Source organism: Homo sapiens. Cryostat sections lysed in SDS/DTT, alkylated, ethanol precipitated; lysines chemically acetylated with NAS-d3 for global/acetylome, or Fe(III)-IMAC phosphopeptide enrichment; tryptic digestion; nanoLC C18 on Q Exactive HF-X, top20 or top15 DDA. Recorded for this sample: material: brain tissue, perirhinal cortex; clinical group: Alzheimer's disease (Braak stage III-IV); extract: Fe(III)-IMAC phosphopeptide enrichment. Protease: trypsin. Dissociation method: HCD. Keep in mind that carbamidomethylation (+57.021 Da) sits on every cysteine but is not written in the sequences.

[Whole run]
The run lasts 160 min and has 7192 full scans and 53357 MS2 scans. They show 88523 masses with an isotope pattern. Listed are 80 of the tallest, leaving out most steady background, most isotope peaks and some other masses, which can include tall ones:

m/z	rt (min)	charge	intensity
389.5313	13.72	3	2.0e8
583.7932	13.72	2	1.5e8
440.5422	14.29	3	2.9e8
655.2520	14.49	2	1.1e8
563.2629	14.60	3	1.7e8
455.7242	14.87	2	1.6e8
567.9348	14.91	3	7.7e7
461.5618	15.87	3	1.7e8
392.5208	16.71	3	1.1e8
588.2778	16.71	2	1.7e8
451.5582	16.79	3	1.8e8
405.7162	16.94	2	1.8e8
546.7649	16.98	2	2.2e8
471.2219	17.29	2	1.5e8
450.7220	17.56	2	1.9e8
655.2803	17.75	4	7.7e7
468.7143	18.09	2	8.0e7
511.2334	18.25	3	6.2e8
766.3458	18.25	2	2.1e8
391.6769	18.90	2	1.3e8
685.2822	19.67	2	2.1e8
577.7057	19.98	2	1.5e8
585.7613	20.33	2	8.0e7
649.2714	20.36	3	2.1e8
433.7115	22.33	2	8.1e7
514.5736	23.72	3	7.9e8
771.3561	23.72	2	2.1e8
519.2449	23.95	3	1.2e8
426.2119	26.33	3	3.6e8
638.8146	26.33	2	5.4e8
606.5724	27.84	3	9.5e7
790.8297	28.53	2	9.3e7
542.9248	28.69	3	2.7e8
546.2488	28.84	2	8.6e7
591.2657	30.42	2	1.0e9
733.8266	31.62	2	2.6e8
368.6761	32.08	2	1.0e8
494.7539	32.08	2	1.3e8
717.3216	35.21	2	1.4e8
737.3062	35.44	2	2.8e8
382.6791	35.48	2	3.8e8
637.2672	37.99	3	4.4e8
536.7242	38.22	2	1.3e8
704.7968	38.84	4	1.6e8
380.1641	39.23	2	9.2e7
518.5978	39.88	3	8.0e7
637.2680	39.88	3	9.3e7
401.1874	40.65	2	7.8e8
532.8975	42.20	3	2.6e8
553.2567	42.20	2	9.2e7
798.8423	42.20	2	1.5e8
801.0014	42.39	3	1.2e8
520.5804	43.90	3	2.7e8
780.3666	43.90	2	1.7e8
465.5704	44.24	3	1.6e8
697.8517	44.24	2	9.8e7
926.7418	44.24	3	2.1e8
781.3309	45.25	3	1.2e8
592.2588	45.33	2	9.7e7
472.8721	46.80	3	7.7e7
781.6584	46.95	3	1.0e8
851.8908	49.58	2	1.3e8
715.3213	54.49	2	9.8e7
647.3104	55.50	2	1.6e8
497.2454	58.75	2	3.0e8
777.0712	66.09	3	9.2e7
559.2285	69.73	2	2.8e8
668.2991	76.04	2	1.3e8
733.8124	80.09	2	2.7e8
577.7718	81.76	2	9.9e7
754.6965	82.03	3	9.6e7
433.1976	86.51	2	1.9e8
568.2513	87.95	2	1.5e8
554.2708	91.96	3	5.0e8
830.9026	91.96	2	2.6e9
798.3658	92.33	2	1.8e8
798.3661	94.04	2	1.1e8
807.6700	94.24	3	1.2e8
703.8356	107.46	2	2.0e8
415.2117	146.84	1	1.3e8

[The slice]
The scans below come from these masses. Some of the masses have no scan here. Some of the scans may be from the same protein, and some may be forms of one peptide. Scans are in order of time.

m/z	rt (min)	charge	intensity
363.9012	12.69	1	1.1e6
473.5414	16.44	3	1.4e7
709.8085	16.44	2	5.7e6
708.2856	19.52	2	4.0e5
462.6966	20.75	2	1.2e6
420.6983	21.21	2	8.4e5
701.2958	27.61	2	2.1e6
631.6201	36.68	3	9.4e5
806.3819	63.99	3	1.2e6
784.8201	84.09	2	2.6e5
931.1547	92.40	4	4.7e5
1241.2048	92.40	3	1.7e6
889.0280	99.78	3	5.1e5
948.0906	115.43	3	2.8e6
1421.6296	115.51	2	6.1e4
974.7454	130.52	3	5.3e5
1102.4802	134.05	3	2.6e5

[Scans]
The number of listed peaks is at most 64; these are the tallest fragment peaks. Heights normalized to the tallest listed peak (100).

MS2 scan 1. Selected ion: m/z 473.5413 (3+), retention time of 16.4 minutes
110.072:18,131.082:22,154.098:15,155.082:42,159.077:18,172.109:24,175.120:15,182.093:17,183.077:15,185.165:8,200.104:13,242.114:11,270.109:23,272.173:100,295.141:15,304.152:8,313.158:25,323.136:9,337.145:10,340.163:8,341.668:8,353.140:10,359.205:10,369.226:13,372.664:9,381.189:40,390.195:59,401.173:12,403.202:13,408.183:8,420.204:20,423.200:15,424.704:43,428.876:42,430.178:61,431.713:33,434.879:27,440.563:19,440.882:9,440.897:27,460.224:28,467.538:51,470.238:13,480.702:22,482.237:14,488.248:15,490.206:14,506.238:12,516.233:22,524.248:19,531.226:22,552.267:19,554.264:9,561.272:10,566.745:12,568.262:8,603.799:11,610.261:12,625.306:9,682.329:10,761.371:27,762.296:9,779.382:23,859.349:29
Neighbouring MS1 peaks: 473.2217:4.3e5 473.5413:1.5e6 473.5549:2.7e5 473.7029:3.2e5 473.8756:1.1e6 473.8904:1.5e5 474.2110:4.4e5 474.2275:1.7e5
First choice: QASATT[+79.9663]PGHESPR - almost certain
Peak assignments: 272.173 -> y(2)+; 390.195 -> y(7)++; 467.538 -> precursor-H2O+++; 155.082 -> internal PG; 381.189 -> y(7)-H2O++; 431.713 -> y(8)-H3PO4++; 761.371 -> y(7)-H2O+; 313.158 -> y(5)++; 172.109 -> a(2)+; 270.109 -> b(3)-NH3+; 779.382 -> y(7)+; 480.702 -> y(8)++; 131.082 -> internal AS-CO; 531.226 -> y(9)++; 110.072 -> H immonium; 159.077 -> internal AS; 182.093 -> b(2)-H2O+; 175.120 -> y(1)+; 488.248 -> y(4)+; 183.077 -> b(2)-NH3+; 482.237 -> y(9)-H3PO4++; 200.104 -> b(2)+; 470.238 -> y(4)-H2O+; 610.261 -> y(11)++; 566.745 -> y(10)++; 682.329 -> y(6)+; 561.272 -> y(11)-H3PO4++; 359.205 -> y(3)+; 625.306 -> y(5)+; 440.882 -> precursor-H3PO4+++; 304.152 -> y(5)-H2O++; 340.163 -> b(4)-H2O+; 341.668 -> y(6)++

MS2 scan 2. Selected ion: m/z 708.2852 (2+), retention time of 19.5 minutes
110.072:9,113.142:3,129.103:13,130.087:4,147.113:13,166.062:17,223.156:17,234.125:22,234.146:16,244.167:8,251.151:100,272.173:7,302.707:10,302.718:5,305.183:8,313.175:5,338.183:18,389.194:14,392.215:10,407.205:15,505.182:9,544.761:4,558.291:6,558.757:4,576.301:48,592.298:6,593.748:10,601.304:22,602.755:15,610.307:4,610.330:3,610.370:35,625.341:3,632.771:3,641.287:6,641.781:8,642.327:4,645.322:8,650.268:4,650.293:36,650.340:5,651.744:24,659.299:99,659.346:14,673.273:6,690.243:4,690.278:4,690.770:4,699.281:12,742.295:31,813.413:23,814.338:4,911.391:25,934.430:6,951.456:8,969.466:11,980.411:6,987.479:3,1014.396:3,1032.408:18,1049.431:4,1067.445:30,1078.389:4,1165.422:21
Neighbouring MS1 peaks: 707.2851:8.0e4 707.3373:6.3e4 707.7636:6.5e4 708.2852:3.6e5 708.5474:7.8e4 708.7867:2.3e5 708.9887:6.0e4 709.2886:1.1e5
First choice: LHSS[+79.9663]PAS[+79.9663]PSSASK - almost certain
Peak assignments: 251.151 -> b(2)+; 659.299 -> precursor-H3PO4++; 576.301 -> y(6)+; 742.295 -> b(7)-H3PO4+; 1067.445 -> y(11)-H3PO4+; 911.391 -> y(9)+; 651.744 -> y(12)++; 813.413 -> y(9)-H3PO4+; 1165.422 -> y(11)+; 338.183 -> b(3)+; 223.156 -> a(2)+; 234.146 -> y(2)+; 407.205 -> b(4)-H3PO4+; 602.755 -> y(12)-H3PO4++; 129.103 -> y(1)-H2O+; 147.113 -> y(1)+; 699.281 -> precursor-H2O++; 392.215 -> y(4)+; 505.182 -> b(4)+; 110.072 -> H immonium; 305.183 -> y(3)+; 645.322 -> y(7)-H3PO4+; 673.273 -> b(6)+; 980.411 -> y(10)-H3PO4+; 558.291 -> y(6)-H2O+; 814.338 -> y(8)+; 130.087 -> y(1)-NH3+; 1078.389 -> y(10)+

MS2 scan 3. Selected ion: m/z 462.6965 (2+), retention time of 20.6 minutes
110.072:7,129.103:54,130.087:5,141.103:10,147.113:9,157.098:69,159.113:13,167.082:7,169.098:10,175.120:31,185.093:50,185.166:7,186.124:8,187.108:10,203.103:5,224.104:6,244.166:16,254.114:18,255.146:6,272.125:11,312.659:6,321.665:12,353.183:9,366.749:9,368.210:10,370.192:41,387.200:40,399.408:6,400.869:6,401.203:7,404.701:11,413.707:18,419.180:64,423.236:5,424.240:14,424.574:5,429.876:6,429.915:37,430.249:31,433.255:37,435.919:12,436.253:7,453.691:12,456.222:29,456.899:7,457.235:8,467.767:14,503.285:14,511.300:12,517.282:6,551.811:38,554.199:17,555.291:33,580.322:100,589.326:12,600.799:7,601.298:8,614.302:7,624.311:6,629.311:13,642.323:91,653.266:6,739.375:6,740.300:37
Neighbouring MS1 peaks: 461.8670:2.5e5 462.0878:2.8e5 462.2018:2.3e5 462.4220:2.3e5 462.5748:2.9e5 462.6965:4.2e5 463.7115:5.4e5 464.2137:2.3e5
First choice: SPSVS[+79.9663]PDR - almost certain
Peak assignments: 642.323 -> y(6)-H3PO4+; 157.098 -> a(2)+; 419.180 -> y(7)++; 185.093 -> b(2)+; 370.192 -> y(7)-H3PO4++; 387.200 -> y(3)+; 740.300 -> y(6)+; 555.291 -> y(5)-H3PO4+; 175.120 -> y(1)+; 456.222 -> y(4)-H3PO4+; 413.707 -> precursor-H3PO4++; 254.114 -> b(3)-H2O+; 554.199 -> y(4)+; 159.113 -> internal SV-CO; 453.691 -> precursor-H2O++; 321.665 -> y(6)-H3PO4++; 272.125 -> b(3)+; 187.108 -> internal SV; 169.098 -> internal SV-H2O; 353.183 -> b(4)-H2O+; 167.082 -> b(2)-H2O+; 739.375 -> y(7)-H3PO4+; 653.266 -> y(5)+

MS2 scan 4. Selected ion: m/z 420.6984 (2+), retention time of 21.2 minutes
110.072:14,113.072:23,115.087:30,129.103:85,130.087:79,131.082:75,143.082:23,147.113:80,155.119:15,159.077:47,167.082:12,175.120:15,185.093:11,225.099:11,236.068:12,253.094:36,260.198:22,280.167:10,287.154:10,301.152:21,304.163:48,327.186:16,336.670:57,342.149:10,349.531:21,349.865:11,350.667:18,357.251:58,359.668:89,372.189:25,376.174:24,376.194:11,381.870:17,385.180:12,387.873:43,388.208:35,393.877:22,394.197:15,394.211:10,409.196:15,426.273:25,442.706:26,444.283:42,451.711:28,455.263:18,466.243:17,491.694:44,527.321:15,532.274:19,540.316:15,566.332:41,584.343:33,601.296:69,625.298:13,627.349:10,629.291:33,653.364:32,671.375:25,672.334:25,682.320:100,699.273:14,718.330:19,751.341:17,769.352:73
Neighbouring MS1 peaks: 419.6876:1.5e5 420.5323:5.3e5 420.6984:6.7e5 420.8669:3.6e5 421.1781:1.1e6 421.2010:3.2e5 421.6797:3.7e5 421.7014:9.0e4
First choice: ASGTS[+79.9663]PLK - highly likely or ASGT[+79.9663]SPLK - less likely
Positional isomers that this scan does not fully resolve.
Peak assignments for the leading candidate: 682.320 -> y(6)+; 129.103 -> y(1)-H2O+; 147.113 -> y(1)+; 130.087 -> y(1)-NH3+; 131.082 -> a(2)+; 769.352 -> y(7)+; 357.251 -> y(3)+; 159.077 -> b(2)+; 584.343 -> y(6)-H3PO4+; 426.273 -> y(4)-H3PO4+; 671.375 -> y(7)-H3PO4+; 376.174 -> y(7)-H2O++; 260.198 -> y(2)+; 751.341 -> y(7)-H2O+; 527.321 -> y(5)-H3PO4+; 625.298 -> y(5)+; 385.180 -> y(7)++

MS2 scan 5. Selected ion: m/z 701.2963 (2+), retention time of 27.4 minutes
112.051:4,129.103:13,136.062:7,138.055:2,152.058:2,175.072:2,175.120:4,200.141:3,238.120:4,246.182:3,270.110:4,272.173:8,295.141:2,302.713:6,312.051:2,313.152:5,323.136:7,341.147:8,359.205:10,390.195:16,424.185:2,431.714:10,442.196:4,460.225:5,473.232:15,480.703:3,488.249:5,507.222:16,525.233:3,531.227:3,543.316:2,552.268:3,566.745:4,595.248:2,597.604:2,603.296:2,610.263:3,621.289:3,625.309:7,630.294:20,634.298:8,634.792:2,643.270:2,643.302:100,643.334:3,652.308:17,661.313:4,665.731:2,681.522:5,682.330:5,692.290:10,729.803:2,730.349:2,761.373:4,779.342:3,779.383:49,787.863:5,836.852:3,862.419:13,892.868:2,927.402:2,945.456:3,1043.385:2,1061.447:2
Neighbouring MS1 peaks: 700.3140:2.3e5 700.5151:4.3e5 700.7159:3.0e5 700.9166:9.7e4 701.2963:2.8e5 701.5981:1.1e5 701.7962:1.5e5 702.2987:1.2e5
Relative to scan 1, this peptide measures about 17.02 Da lighter. Recurring here: that scan's y(5)+, y(6)+, y(7)+, y(7)++, y(8)++, y(9)++, y(10)++ and y(11)++.
First choice: [-17.0265]-QASATT[+79.9663]PGHESPR - almost certain
Peak assignments: 779.383 -> y(7)+; 652.308 -> precursor-H3PO4++; 390.195 -> y(7)++; 862.419 -> y(8)-H3PO4+; 692.290 -> precursor-H2O++; 431.714 -> y(8)-H3PO4++; 359.205 -> y(3)+; 272.173 -> y(2)+; 341.147 -> b(4)+; 625.309 -> y(5)+; 323.136 -> b(4)-H2O+; 488.249 -> y(4)+; 682.330 -> y(6)+; 313.152 -> a(4)+; 442.196 -> b(5)+; 761.373 -> y(7)-H2O+; 270.110 -> b(3)+; 566.745 -> y(10)++; 175.120 -> y(1)+; 480.703 -> y(8)++; 531.227 -> y(9)++; 610.263 -> y(11)++; 525.233 -> b(6)-H3PO4+; 424.185 -> b(5)-H2O+; 1061.447 -> y(9)+; 1043.385 -> b(10)+

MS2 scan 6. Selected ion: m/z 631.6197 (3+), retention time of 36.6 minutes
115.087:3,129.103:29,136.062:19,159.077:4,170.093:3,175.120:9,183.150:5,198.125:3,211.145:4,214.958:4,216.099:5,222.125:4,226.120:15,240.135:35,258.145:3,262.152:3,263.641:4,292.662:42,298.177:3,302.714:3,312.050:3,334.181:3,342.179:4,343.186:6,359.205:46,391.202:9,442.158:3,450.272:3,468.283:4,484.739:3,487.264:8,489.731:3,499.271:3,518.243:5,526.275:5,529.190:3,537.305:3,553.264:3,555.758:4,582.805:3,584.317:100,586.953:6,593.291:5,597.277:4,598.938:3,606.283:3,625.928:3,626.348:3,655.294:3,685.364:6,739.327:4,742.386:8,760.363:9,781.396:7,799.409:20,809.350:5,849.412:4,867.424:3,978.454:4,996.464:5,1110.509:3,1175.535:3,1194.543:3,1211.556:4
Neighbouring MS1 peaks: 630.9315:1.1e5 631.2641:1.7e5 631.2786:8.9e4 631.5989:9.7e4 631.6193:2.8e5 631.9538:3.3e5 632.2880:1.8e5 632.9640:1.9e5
First choice: EKPLSAS[+79.9663]DGEGGTPQPSR - highly likely or EKPLS[+79.9663]ASDGEGGTPQPSR - less likely
Positional isomers that this scan does not fully resolve.
Peak assignments for the leading candidate: 584.317 -> y(5)+; 359.205 -> y(3)+; 292.662 -> y(5)++; 240.135 -> b(2)-H2O+; 799.409 -> y(8)+; 226.120 -> internal PQ; 391.202 -> y(8)-H2O++; 175.120 -> y(1)+; 487.264 -> y(4)+; 742.386 -> y(7)+; 781.396 -> y(8)-H2O+; 343.186 -> y(6)++; 685.364 -> y(6)+; 183.150 -> internal PL-CO; 809.350 -> y(16)-H2O++; 216.099 -> internal GGT; 996.464 -> b(10)-H3PO4+; 468.283 -> b(4)+; 211.145 -> internal PL; 342.179 -> y(3)-NH3+; 1211.556 -> b(13)-H3PO4+; 555.758 -> b(12)-H3PO4++; 159.077 -> internal SA; 198.125 -> internal PQ-CO; 450.272 -> b(4)-H2O+; 537.305 -> b(5)-H2O+; 606.283 -> b(13)-H3PO4++; 334.181 -> y(6)-H2O++; 258.145 -> b(2)+; 1110.509 -> b(12)-H3PO4+; 298.177 -> internal PLS; 626.348 -> b(6)+; 867.424 -> b(9)-H3PO4+; 262.152 -> y(2)+

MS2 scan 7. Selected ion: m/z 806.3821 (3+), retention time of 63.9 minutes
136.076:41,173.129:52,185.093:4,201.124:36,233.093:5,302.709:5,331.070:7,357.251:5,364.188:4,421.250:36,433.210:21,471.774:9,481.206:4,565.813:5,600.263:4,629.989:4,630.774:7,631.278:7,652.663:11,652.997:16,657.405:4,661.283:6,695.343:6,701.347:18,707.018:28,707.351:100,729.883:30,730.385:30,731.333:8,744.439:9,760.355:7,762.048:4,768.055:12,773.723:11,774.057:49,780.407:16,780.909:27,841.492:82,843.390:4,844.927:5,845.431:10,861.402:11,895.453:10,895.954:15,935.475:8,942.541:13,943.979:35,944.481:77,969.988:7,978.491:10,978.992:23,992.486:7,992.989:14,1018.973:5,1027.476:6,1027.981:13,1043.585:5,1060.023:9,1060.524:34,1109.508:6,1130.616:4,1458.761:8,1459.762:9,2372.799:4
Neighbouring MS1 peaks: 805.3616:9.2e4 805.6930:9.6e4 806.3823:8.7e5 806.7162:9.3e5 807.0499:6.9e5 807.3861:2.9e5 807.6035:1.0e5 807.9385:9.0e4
First choice: SLYS[+79.9663]PTETPSGSSTTPSSGRPLK - almost certain
Peak assignments: 841.492 -> y(8)+; 944.481 -> y(19)++ isotope; 173.129 -> a(2)+; 136.076 -> Y immonium; 421.250 -> y(8)++; 201.124 -> b(2)+; 943.979 -> y(19)++; 730.385 -> y(15)++ isotope; 729.883 -> y(15)++; 780.909 -> y(16)++ isotope; 433.210 -> b(4)-H3PO4+; 780.407 -> y(16)++; 895.954 -> y(18)++ isotope; 1027.981 -> y(20)++ isotope; 942.541 -> y(9)+; 773.723 -> precursor-H3PO4+++; 861.402 -> b(8)-H3PO4+; 895.453 -> y(18)++; 845.431 -> y(17)++ isotope; 978.491 -> y(20)-H3PO4++; 744.439 -> y(7)+; 1060.023 -> y(21)-H3PO4++; 1459.762 -> y(15)+ isotope; 471.774 -> y(9)++; 1458.761 -> y(15)+; 760.355 -> b(7)-H3PO4+; 331.070 -> internal YS[+79.9663]; 1027.476 -> y(20)++; 1043.585 -> y(10)+; 1018.973 -> y(20)-NH3++; 565.813 -> y(11)++; 844.927 -> y(17)++; 357.251 -> y(3)+; 1130.616 -> y(11)+; 185.093 -> internal PS; 657.405 -> y(6)+; 364.188 -> b(3)+

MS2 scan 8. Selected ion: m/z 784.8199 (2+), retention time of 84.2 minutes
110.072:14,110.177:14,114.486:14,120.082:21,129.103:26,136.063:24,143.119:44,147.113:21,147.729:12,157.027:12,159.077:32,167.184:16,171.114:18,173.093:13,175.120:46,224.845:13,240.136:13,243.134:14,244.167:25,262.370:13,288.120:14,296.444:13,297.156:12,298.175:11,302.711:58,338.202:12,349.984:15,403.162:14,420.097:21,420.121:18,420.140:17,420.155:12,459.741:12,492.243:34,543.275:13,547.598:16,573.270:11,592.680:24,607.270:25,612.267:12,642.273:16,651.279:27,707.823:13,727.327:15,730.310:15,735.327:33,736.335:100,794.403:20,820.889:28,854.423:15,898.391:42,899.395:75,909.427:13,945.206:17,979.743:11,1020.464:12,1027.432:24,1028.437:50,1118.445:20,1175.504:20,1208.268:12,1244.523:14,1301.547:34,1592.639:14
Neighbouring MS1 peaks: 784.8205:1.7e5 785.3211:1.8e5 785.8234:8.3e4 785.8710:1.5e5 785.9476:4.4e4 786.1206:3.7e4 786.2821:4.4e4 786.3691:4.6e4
First choice: GLGS[+79.9663]FEYQDTTDR - almost certain
Peak assignments: 736.335 -> b(7)-H3PO4+; 175.120 -> y(1)+; 143.119 -> a(2)+; 898.391 -> y(7)+; 492.243 -> y(4)+; 735.327 -> y(6)+; 607.270 -> y(5)+; 1027.432 -> y(8)+; 120.082 -> F immonium; 171.114 -> b(2)+; 297.156 -> b(4)-H3PO4+; 573.270 -> b(6)-H3PO4+

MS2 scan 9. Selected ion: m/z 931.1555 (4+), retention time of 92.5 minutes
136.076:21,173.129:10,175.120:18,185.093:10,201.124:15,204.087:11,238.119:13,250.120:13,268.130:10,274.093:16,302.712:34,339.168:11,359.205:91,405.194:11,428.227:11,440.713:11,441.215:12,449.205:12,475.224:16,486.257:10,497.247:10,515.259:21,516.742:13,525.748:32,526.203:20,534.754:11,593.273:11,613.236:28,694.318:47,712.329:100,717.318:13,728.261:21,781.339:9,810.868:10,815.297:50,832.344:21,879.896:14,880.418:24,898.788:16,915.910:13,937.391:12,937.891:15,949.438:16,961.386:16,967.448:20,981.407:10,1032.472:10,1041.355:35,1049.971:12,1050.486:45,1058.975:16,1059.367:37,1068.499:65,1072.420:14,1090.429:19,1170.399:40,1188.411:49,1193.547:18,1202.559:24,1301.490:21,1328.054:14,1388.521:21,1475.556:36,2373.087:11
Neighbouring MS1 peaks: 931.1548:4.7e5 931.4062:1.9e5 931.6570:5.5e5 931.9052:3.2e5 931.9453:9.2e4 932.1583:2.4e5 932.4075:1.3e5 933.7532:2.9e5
First choice: GEHSSTLPASTPSYTSGTSPTSLSSLEEDSDSS[+79.9663]PSR - almost certain
Peak assignments: 712.329 -> b(7)+; 359.205 -> y(3)+; 1068.499 -> b(11)+; 815.297 -> y(7)+; 1188.411 -> y(10)+; 694.318 -> b(7)-H2O+; 1050.486 -> b(11)-H2O+; 1170.399 -> y(10)-H2O+; 1059.367 -> y(9)+; 1475.556 -> y(13)+; 1041.355 -> y(9)-H2O+; 525.748 -> b(11)-H2O++; 613.236 -> y(5)+; 880.418 -> b(9)+; 1388.521 -> y(12)+; 515.259 -> y(5)-H3PO4+; 728.261 -> y(6)+; 1301.490 -> y(11)+; 136.076 -> Y immonium; 832.344 -> y(8)-H3PO4+; 967.448 -> b(10)+; 526.203 -> y(4)+; 1090.429 -> y(10)-H3PO4+; 175.120 -> y(1)+; 949.438 -> b(10)-H2O+; 961.386 -> y(9)-H3PO4+; 475.224 -> b(10)-H2O++; 937.891 -> y(17)++ isotope; 201.124 -> internal SL; 717.318 -> y(7)-H3PO4+; 915.910 -> b(19)-H2O++; 937.391 -> y(17)++; 449.205 -> internal TPSY; 441.215 -> b(9)++ isotope; 405.194 -> b(8)++; 440.713 -> b(9)++; 428.227 -> y(4)-H3PO4+; 534.754 -> b(11)++; 173.129 -> internal SL-CO; 486.257 -> internal PTSLS; 185.093 -> internal PS

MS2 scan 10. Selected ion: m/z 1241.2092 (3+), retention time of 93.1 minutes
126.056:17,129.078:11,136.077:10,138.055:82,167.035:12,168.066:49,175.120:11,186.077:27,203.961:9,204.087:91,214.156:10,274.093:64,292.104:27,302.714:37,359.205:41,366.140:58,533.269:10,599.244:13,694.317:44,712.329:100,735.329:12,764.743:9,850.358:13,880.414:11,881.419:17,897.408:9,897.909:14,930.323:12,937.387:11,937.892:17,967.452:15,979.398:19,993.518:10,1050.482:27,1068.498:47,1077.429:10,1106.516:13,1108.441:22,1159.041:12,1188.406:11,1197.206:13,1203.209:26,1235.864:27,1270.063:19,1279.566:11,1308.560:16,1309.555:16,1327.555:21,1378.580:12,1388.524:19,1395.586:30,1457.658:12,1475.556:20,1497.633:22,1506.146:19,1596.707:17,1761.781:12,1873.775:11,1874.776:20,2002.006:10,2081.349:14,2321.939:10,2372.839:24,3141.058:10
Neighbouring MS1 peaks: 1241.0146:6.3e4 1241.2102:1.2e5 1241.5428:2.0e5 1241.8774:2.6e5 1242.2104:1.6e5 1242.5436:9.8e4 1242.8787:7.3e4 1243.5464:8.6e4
First choice: GEHSSTLPASTPSYTSGTSPTS[+79.9663]LSSLEEDSDSSPSR - less likely or GEHSSTLPASTPSYTSGTS[+79.9663]PTSLSSLEEDSDSSPSR - less likely or GEHSSTLPASTPSYTSGTSPTSLS[+79.9663]SLEEDSDSSPSR - less likely or GEHSSTLPASTPSYTSGTSPT[+79.9663]SLSSLEEDSDSSPSR - less likely
Positional isomers that this scan does not fully resolve.
Peak assignments for the leading candidate: 712.329 -> b(7)+; 1068.498 -> b(11)+; 694.317 -> b(7)-H2O+; 359.205 -> y(3)+; 1395.586 -> y(13)+; 1050.482 -> b(11)-H2O+; 1108.441 -> y(10)+; 1327.555 -> y(25)++; 1874.776 -> y(17)+ isotope; 979.398 -> y(9)+; 937.892 -> y(17)++ isotope; 1309.555 -> y(12)+ isotope; 1308.560 -> y(12)+; 967.452 -> b(10)+; 850.358 -> y(8)+; 599.244 -> b(6)+; 735.329 -> y(7)+; 1873.775 -> y(17)+; 880.414 -> b(9)+; 937.387 -> y(17)++; 175.120 -> y(1)+; 533.269 -> y(5)+; 136.077 -> Y immonium

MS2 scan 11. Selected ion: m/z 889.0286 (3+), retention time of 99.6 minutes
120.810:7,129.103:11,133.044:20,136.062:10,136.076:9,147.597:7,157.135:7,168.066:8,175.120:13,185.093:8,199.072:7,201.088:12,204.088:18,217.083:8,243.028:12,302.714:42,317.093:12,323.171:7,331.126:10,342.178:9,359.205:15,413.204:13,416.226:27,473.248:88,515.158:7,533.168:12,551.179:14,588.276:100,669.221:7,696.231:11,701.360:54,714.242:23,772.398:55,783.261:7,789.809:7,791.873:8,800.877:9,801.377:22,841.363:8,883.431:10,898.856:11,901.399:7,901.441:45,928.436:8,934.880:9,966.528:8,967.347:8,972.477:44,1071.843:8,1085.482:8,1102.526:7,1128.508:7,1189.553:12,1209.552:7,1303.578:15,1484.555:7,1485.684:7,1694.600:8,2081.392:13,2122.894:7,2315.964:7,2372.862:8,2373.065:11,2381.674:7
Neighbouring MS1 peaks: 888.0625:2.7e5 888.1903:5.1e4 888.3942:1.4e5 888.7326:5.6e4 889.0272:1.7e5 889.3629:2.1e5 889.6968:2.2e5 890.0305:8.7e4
First choice: SSCSEYSPSPS[+79.9663]LDSEAEALDGGPSR - more likely than not or SSCSEYS[+79.9663]PSPSLDSEAEALDGGPSR - less likely or SSCSEYSPS[+79.9663]PSLDSEAEALDGGPSR - less likely
Positional isomers that this scan does not fully resolve.
Peak assignments for the leading candidate: 588.276 -> y(6)+; 473.248 -> y(5)+; 772.398 -> y(8)+; 701.360 -> y(7)+; 901.441 -> y(9)+; 972.477 -> y(10)+; 416.226 -> y(4)+; 714.242 -> b(6)+; 133.044 -> C(cam) immonium; 359.205 -> y(3)+; 1303.578 -> y(13)+; 551.179 -> b(5)+; 175.120 -> y(1)+; 533.168 -> b(5)-H2O+; 201.088 -> internal EA; 317.093 -> b(3)-H2O+; 696.231 -> b(6)-H2O+; 883.431 -> y(9)-H2O+; 136.076 -> Y immonium; 342.178 -> y(3)-NH3+; 791.873 -> y(16)-H3PO4++; 185.093 -> internal SP; 217.083 -> internal SE; 967.347 -> b(9)-H2O+; 1485.684 -> y(15)-H3PO4+; 783.261 -> b(7)-H2O+; 199.072 -> internal SE-H2O

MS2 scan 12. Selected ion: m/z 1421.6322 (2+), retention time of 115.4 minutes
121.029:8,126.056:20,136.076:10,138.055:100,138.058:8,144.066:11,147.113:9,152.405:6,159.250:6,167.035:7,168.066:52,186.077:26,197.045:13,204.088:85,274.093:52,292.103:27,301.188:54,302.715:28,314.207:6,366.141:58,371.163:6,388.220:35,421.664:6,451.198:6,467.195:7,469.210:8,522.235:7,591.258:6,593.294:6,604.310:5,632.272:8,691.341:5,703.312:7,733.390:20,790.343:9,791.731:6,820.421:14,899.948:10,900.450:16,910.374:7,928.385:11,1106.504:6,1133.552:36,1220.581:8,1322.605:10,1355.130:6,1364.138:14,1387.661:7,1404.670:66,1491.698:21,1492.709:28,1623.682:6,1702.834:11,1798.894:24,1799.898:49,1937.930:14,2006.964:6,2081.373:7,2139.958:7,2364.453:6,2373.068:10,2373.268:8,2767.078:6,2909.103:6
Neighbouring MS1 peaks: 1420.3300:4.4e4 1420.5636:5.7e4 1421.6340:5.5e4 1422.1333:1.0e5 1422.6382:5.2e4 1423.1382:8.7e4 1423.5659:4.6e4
First choice: AYSYFASSS[+79.9663]PPLSPSSPSESPTFSPGK - more likely than not or AYSYFASS[+79.9663]SPPLSPSSPSESPTFSPGK - less likely
Positional isomers that this scan does not fully resolve.
Peak assignments for the leading candidate: 1404.670 -> y(14)+; 301.188 -> y(3)+; 1799.898 -> y(18)+ isotope; 1133.552 -> y(11)+; 388.220 -> y(4)+; 1492.709 -> y(15)+ isotope; 1798.894 -> y(18)+; 1491.698 -> y(15)+; 733.390 -> y(7)+; 900.450 -> y(18)++ isotope; 820.421 -> y(8)+; 136.076 -> Y immonium; 899.948 -> y(18)++; 790.343 -> b(7)+; 147.113 -> y(1)+; 632.272 -> b(5)+; 469.210 -> internal SYFA; 1220.581 -> y(12)+; 2139.958 -> y(21)+; 467.195 -> b(4)-H2O+; 703.312 -> b(6)+

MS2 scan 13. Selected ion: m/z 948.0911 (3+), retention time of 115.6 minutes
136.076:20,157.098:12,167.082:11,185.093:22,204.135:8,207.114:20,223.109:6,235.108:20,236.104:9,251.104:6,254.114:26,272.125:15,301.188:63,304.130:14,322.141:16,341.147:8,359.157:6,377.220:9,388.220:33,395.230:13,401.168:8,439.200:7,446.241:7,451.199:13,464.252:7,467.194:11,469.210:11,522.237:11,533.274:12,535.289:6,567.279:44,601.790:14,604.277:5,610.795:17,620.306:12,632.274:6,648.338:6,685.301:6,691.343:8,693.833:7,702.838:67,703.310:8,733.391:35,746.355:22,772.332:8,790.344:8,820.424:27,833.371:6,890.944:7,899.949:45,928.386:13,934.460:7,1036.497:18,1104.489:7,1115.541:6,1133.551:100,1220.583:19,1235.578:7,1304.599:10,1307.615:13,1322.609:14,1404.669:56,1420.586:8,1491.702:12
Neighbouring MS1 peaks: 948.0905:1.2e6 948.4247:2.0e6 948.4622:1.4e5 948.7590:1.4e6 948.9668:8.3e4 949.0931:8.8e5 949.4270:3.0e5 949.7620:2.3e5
First choice: AYSYFASSS[+79.9663]PPLSPSSPSESPTFSPGK - highly likely
Peak assignments: 1133.551 -> y(11)+; 702.838 -> y(14)++; 301.188 -> y(3)+; 1404.669 -> y(14)+; 899.949 -> y(18)++; 567.279 -> y(11)++; 733.391 -> y(7)+; 388.220 -> y(4)+; 820.424 -> y(8)+; 254.114 -> internal SPS-H2O; 185.093 -> internal SP; 746.355 -> y(15)++; 235.108 -> b(2)+; 207.114 -> a(2)+; 136.076 -> Y immonium; 1220.583 -> y(12)+; 1036.497 -> y(10)+; 610.795 -> y(12)++; 322.141 -> b(3)+; 272.125 -> internal SPS; 304.130 -> b(3)-H2O+; 601.790 -> y(12)-H2O++; 1307.615 -> y(13)+; 395.230 -> internal PPLS; 1491.702 -> y(15)+; 157.098 -> internal SP-CO; 167.082 -> internal SP-H2O; 467.194 -> b(4)-H2O+; 469.210 -> internal SYFA; 401.168 -> internal SPSE; 772.332 -> b(7)-H2O+; 1420.586 -> b(13)-H2O+; 703.310 -> b(6)+; 204.135 -> y(2)+; 790.344 -> b(7)+; 693.833 -> y(14)-H2O++; 890.944 -> y(18)-H2O++; 934.460 -> y(19)-H3PO4++; 1115.541 -> y(11)-H2O+; 685.301 -> b(6)-H2O+; 632.274 -> b(5)+; 359.157 -> internal SPSS; 223.109 -> internal YS-CO; 535.289 -> y(5)+; 251.104 -> internal YS; 604.277 -> a(5)+

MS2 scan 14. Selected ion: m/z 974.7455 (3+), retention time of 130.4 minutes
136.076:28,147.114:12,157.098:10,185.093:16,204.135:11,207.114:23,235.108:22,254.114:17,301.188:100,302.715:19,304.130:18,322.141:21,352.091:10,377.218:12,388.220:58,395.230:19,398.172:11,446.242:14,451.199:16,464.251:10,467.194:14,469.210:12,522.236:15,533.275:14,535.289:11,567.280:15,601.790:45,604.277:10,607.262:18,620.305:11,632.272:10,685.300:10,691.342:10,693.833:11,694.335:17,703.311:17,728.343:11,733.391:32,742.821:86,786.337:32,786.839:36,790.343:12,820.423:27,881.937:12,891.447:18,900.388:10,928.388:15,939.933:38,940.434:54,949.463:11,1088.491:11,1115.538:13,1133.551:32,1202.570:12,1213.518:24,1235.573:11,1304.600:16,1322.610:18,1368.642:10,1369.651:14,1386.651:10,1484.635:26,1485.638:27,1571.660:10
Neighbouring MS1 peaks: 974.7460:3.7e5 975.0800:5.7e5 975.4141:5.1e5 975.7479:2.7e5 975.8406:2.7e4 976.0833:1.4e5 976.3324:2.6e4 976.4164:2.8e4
Relative to scan 13, the neutral mass is about 79.96 Da heavier. The peaks in common include scan 13's y(2)+, y(3)+, y(4)+, y(5)+, y(7)+, y(8)+, y(11)+ and y(11)++. Moved by the same mass, divided by the ion's charge: scan 13's y(14)+ to 1484.635, y(14)++ to 742.821, y(15)+ to 1571.660, y(15)++ to 786.337, y(18)++ to 939.933.
First choice: AYSYFASSS[+79.9663]PPLSPSS[+79.9663]PSESPTFSPGK - about even or AYSYFASSS[+79.9663]PPLSPSSPS[+79.9663]ESPTFSPGK - less likely or AYSYFASS[+79.9663]SPPLSPSS[+79.9663]PSESPTFSPGK - less likely
Positional isomers that this scan does not fully resolve.
Peak assignments for the leading candidate: 301.188 -> y(3)+; 742.821 -> y(14)++; 388.220 -> y(4)+; 940.434 -> y(18)++ isotope; 601.790 -> y(12)-H3PO4++; 939.933 -> y(18)++; 786.839 -> y(15)++ isotope; 733.391 -> y(7)+; 786.337 -> y(15)++; 1133.551 -> y(11)+; 136.076 -> Y immonium; 1485.638 -> y(14)+ isotope; 820.423 -> y(8)+; 1484.635 -> y(14)+; 207.114 -> a(2)+; 235.108 -> b(2)+; 322.141 -> b(3)+; 395.230 -> internal PPLS; 304.130 -> b(3)-H2O+; 694.335 -> y(14)-H3PO4++ isotope; 703.311 -> b(6)+; 185.093 -> internal SP; 567.280 -> y(11)++; 467.194 -> b(4)-H2O+; 1115.538 -> y(11)-H2O+; 790.343 -> b(7)+; 1202.570 -> y(12)-H3PO4+; 147.114 -> y(1)+; 469.210 -> internal SYFA; 535.289 -> y(5)+; 398.172 -> internal SYF; 949.463 -> y(9)+; 693.833 -> y(14)-H3PO4++; 204.135 -> y(2)+; 1386.651 -> y(14)-H3PO4+; 352.091 -> internal SS[+79.9663]P; 1571.660 -> y(15)+; 685.300 -> b(6)-H2O+; 632.272 -> b(5)+; 604.277 -> a(5)+; 157.098 -> internal SP-CO

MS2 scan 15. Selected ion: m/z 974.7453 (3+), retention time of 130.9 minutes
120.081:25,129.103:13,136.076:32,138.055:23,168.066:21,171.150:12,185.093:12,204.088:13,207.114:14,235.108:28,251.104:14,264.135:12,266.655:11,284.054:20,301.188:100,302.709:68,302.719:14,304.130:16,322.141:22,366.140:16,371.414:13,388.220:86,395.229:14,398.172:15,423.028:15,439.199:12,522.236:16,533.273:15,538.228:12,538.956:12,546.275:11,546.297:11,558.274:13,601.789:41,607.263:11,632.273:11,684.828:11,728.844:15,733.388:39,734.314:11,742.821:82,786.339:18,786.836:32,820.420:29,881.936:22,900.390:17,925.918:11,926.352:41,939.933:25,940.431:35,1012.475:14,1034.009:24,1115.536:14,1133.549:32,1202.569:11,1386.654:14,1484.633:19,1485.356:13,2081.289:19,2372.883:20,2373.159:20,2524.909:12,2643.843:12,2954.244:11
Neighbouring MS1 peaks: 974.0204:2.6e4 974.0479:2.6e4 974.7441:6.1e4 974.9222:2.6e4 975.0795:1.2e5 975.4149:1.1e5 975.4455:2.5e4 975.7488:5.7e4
First choice: AYSYFASSS[+79.9663]PPLSPSSPS[+79.9663]ESPTFSPGK - less likely or AYSYFASSS[+79.9663]PPLSPSSPSES[+79.9663]PTFSPGK - less likely or AYSYFAS[+79.9663]SSPPLSPSSPS[+79.9663]ESPTFSPGK - less likely or AYSYFAS[+79.9663]SSPPLSPSSPSES[+79.9663]PTFSPGK - less likely
Positional isomers that this scan does not fully resolve.
Peak assignments for the leading candidate: 301.188 -> y(3)+; 388.220 -> y(4)+; 742.821 -> y(14)++; 601.789 -> y(12)-H3PO4++; 733.388 -> y(7)+; 940.431 -> y(18)++ isotope; 136.076 -> Y immonium; 786.836 -> y(15)++ isotope; 820.420 -> y(8)+; 235.108 -> b(2)+; 939.933 -> y(18)++; 120.081 -> F immonium; 322.141 -> b(3)+; 1484.633 -> y(14)+; 786.339 -> y(15)++; 304.130 -> b(3)-H2O+; 398.172 -> internal SYF; 395.229 -> internal PPLS; 207.114 -> a(2)+; 1115.536 -> y(11)-H3PO4+; 251.104 -> internal YS; 1386.654 -> y(14)-H3PO4+; 129.103 -> y(1)-H2O+; 558.274 -> y(11)-H3PO4++; 185.093 -> internal SP; 734.314 -> y(14)-NH3++; 607.263 -> y(11)++; 1202.569 -> y(12)-H3PO4+; 632.273 -> b(5)+

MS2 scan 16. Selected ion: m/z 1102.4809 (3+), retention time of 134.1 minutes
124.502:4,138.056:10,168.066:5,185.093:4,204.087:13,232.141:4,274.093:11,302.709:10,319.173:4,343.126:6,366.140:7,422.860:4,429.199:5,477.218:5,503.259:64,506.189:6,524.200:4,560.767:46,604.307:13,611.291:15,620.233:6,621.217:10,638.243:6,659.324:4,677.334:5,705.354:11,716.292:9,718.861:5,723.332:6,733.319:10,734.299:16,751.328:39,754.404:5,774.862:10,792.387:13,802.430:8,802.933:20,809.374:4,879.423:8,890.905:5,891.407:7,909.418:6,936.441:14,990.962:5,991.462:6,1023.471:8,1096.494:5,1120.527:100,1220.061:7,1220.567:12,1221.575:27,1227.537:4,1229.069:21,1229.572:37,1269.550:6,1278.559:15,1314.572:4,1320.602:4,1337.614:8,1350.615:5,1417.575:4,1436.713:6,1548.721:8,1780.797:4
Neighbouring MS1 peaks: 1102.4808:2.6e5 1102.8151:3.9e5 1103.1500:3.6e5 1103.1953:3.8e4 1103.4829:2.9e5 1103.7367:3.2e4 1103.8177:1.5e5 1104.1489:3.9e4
First choice: SGSEYNLPTFMSLYS[+79.9663]PTETPSGSSTTPSSGR - almost certain
Peak assignments: 1120.527 -> y(12)+; 503.259 -> y(5)+; 560.767 -> y(12)++; 751.328 -> b(7)+; 1229.572 -> y(24)-H3PO4++ isotope; 1221.575 -> y(13)+; 1229.069 -> y(24)-H3PO4++; 734.299 -> b(7)-NH3+; 611.291 -> y(13)++; 936.441 -> y(10)+; 792.387 -> y(8)+; 604.307 -> y(6)+; 705.354 -> y(7)+; 733.319 -> b(7)-H2O+; 774.862 -> y(16)++; 621.217 -> b(6)-NH3+; 1548.721 -> y(16)+; 879.423 -> y(9)+; 1023.471 -> y(11)+; 891.407 -> y(18)-H3PO4++ isotope; 638.243 -> b(6)+; 991.462 -> y(20)-H3PO4++ isotope; 506.189 -> b(5)-H2O+; 1269.550 -> y(24)-NH3++; 343.126 -> b(4)-H2O+; 723.332 -> a(7)+; 620.233 -> b(6)-H2O+; 890.905 -> y(18)-H3PO4++; 677.334 -> internal PTFMSL; 429.199 -> internal PTET; 477.218 -> internal PTFM; 1096.494 -> b(10)+; 1350.615 -> y(14)+; 990.962 -> y(20)-H3PO4++; 319.173 -> y(3)+; 1227.537 -> b(11)+; 524.200 -> b(5)+; 809.374 -> y(17)-H3PO4++; 1780.797 -> y(18)-H3PO4+; 232.141 -> y(2)+; 1314.572 -> b(12)+; 185.093 -> internal PS

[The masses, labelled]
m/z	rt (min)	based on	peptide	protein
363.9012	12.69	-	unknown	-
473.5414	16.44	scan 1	QASATT[+79.9663]PGHESPR	BSN
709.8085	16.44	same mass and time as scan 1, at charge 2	QASATT[+79.9663]PGHESPR	BSN
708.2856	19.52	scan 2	LHSS[+79.9663]PAS[+79.9663]PSSASK	BSN
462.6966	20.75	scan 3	SPSVS[+79.9663]PDR	BSN
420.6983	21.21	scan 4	ASGTS[+79.9663]PLK (site uncertain)	BSN
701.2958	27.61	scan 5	[-17.0265]-QASATT[+79.9663]PGHESPR	BSN
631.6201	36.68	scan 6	EKPLSAS[+79.9663]DGEGGTPQPSR (site uncertain)	BSN
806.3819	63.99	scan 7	SLYS[+79.9663]PTETPSGSSTTPSSGRPLK	BSN
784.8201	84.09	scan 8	GLGS[+79.9663]FEYQDTTDR	BSN
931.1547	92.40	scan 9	GEHSSTLPASTPSYTSGTSPTSLSSLEEDSDSS[+79.9663]PSR	BSN
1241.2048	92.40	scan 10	GEHSSTLPASTPSYTSGTSPTS[+79.9663]LSSLEEDSDSSPSR (only a guess)	BSN, if the peptide is right
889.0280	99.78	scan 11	SSCSEYSPSPS[+79.9663]LDSEAEALDGGPSR (site uncertain)	BSN
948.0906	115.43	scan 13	AYSYFASSS[+79.9663]PPLSPSSPSESPTFSPGK	BSN
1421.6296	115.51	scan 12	AYSYFASSS[+79.9663]PPLSPSSPSESPTFSPGK (site uncertain)	BSN
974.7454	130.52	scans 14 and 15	AYSYFASSS[+79.9663]PPLSPSS[+79.9663]PSESPTFSPGK (site uncertain)	BSN
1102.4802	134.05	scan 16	SGSEYNLPTFMSLYS[+79.9663]PTETPSGSSTTPSSGR	BSN

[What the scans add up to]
- Scans 1, 2, 3, 4, 5, 6, 7, 8, 9, 11, 12, 13, 14 and 16: 11 peptides of Protein bassoon (BSN, Q9UPA5). These scans cover residues 98-110, 141-148, 547-554, 977-1012, 1121-1145, 1149-1182, 1223-1235, 1356-1368 and 1451-1495 of its 3926 residues. Scans 10 and 15 may belong here too.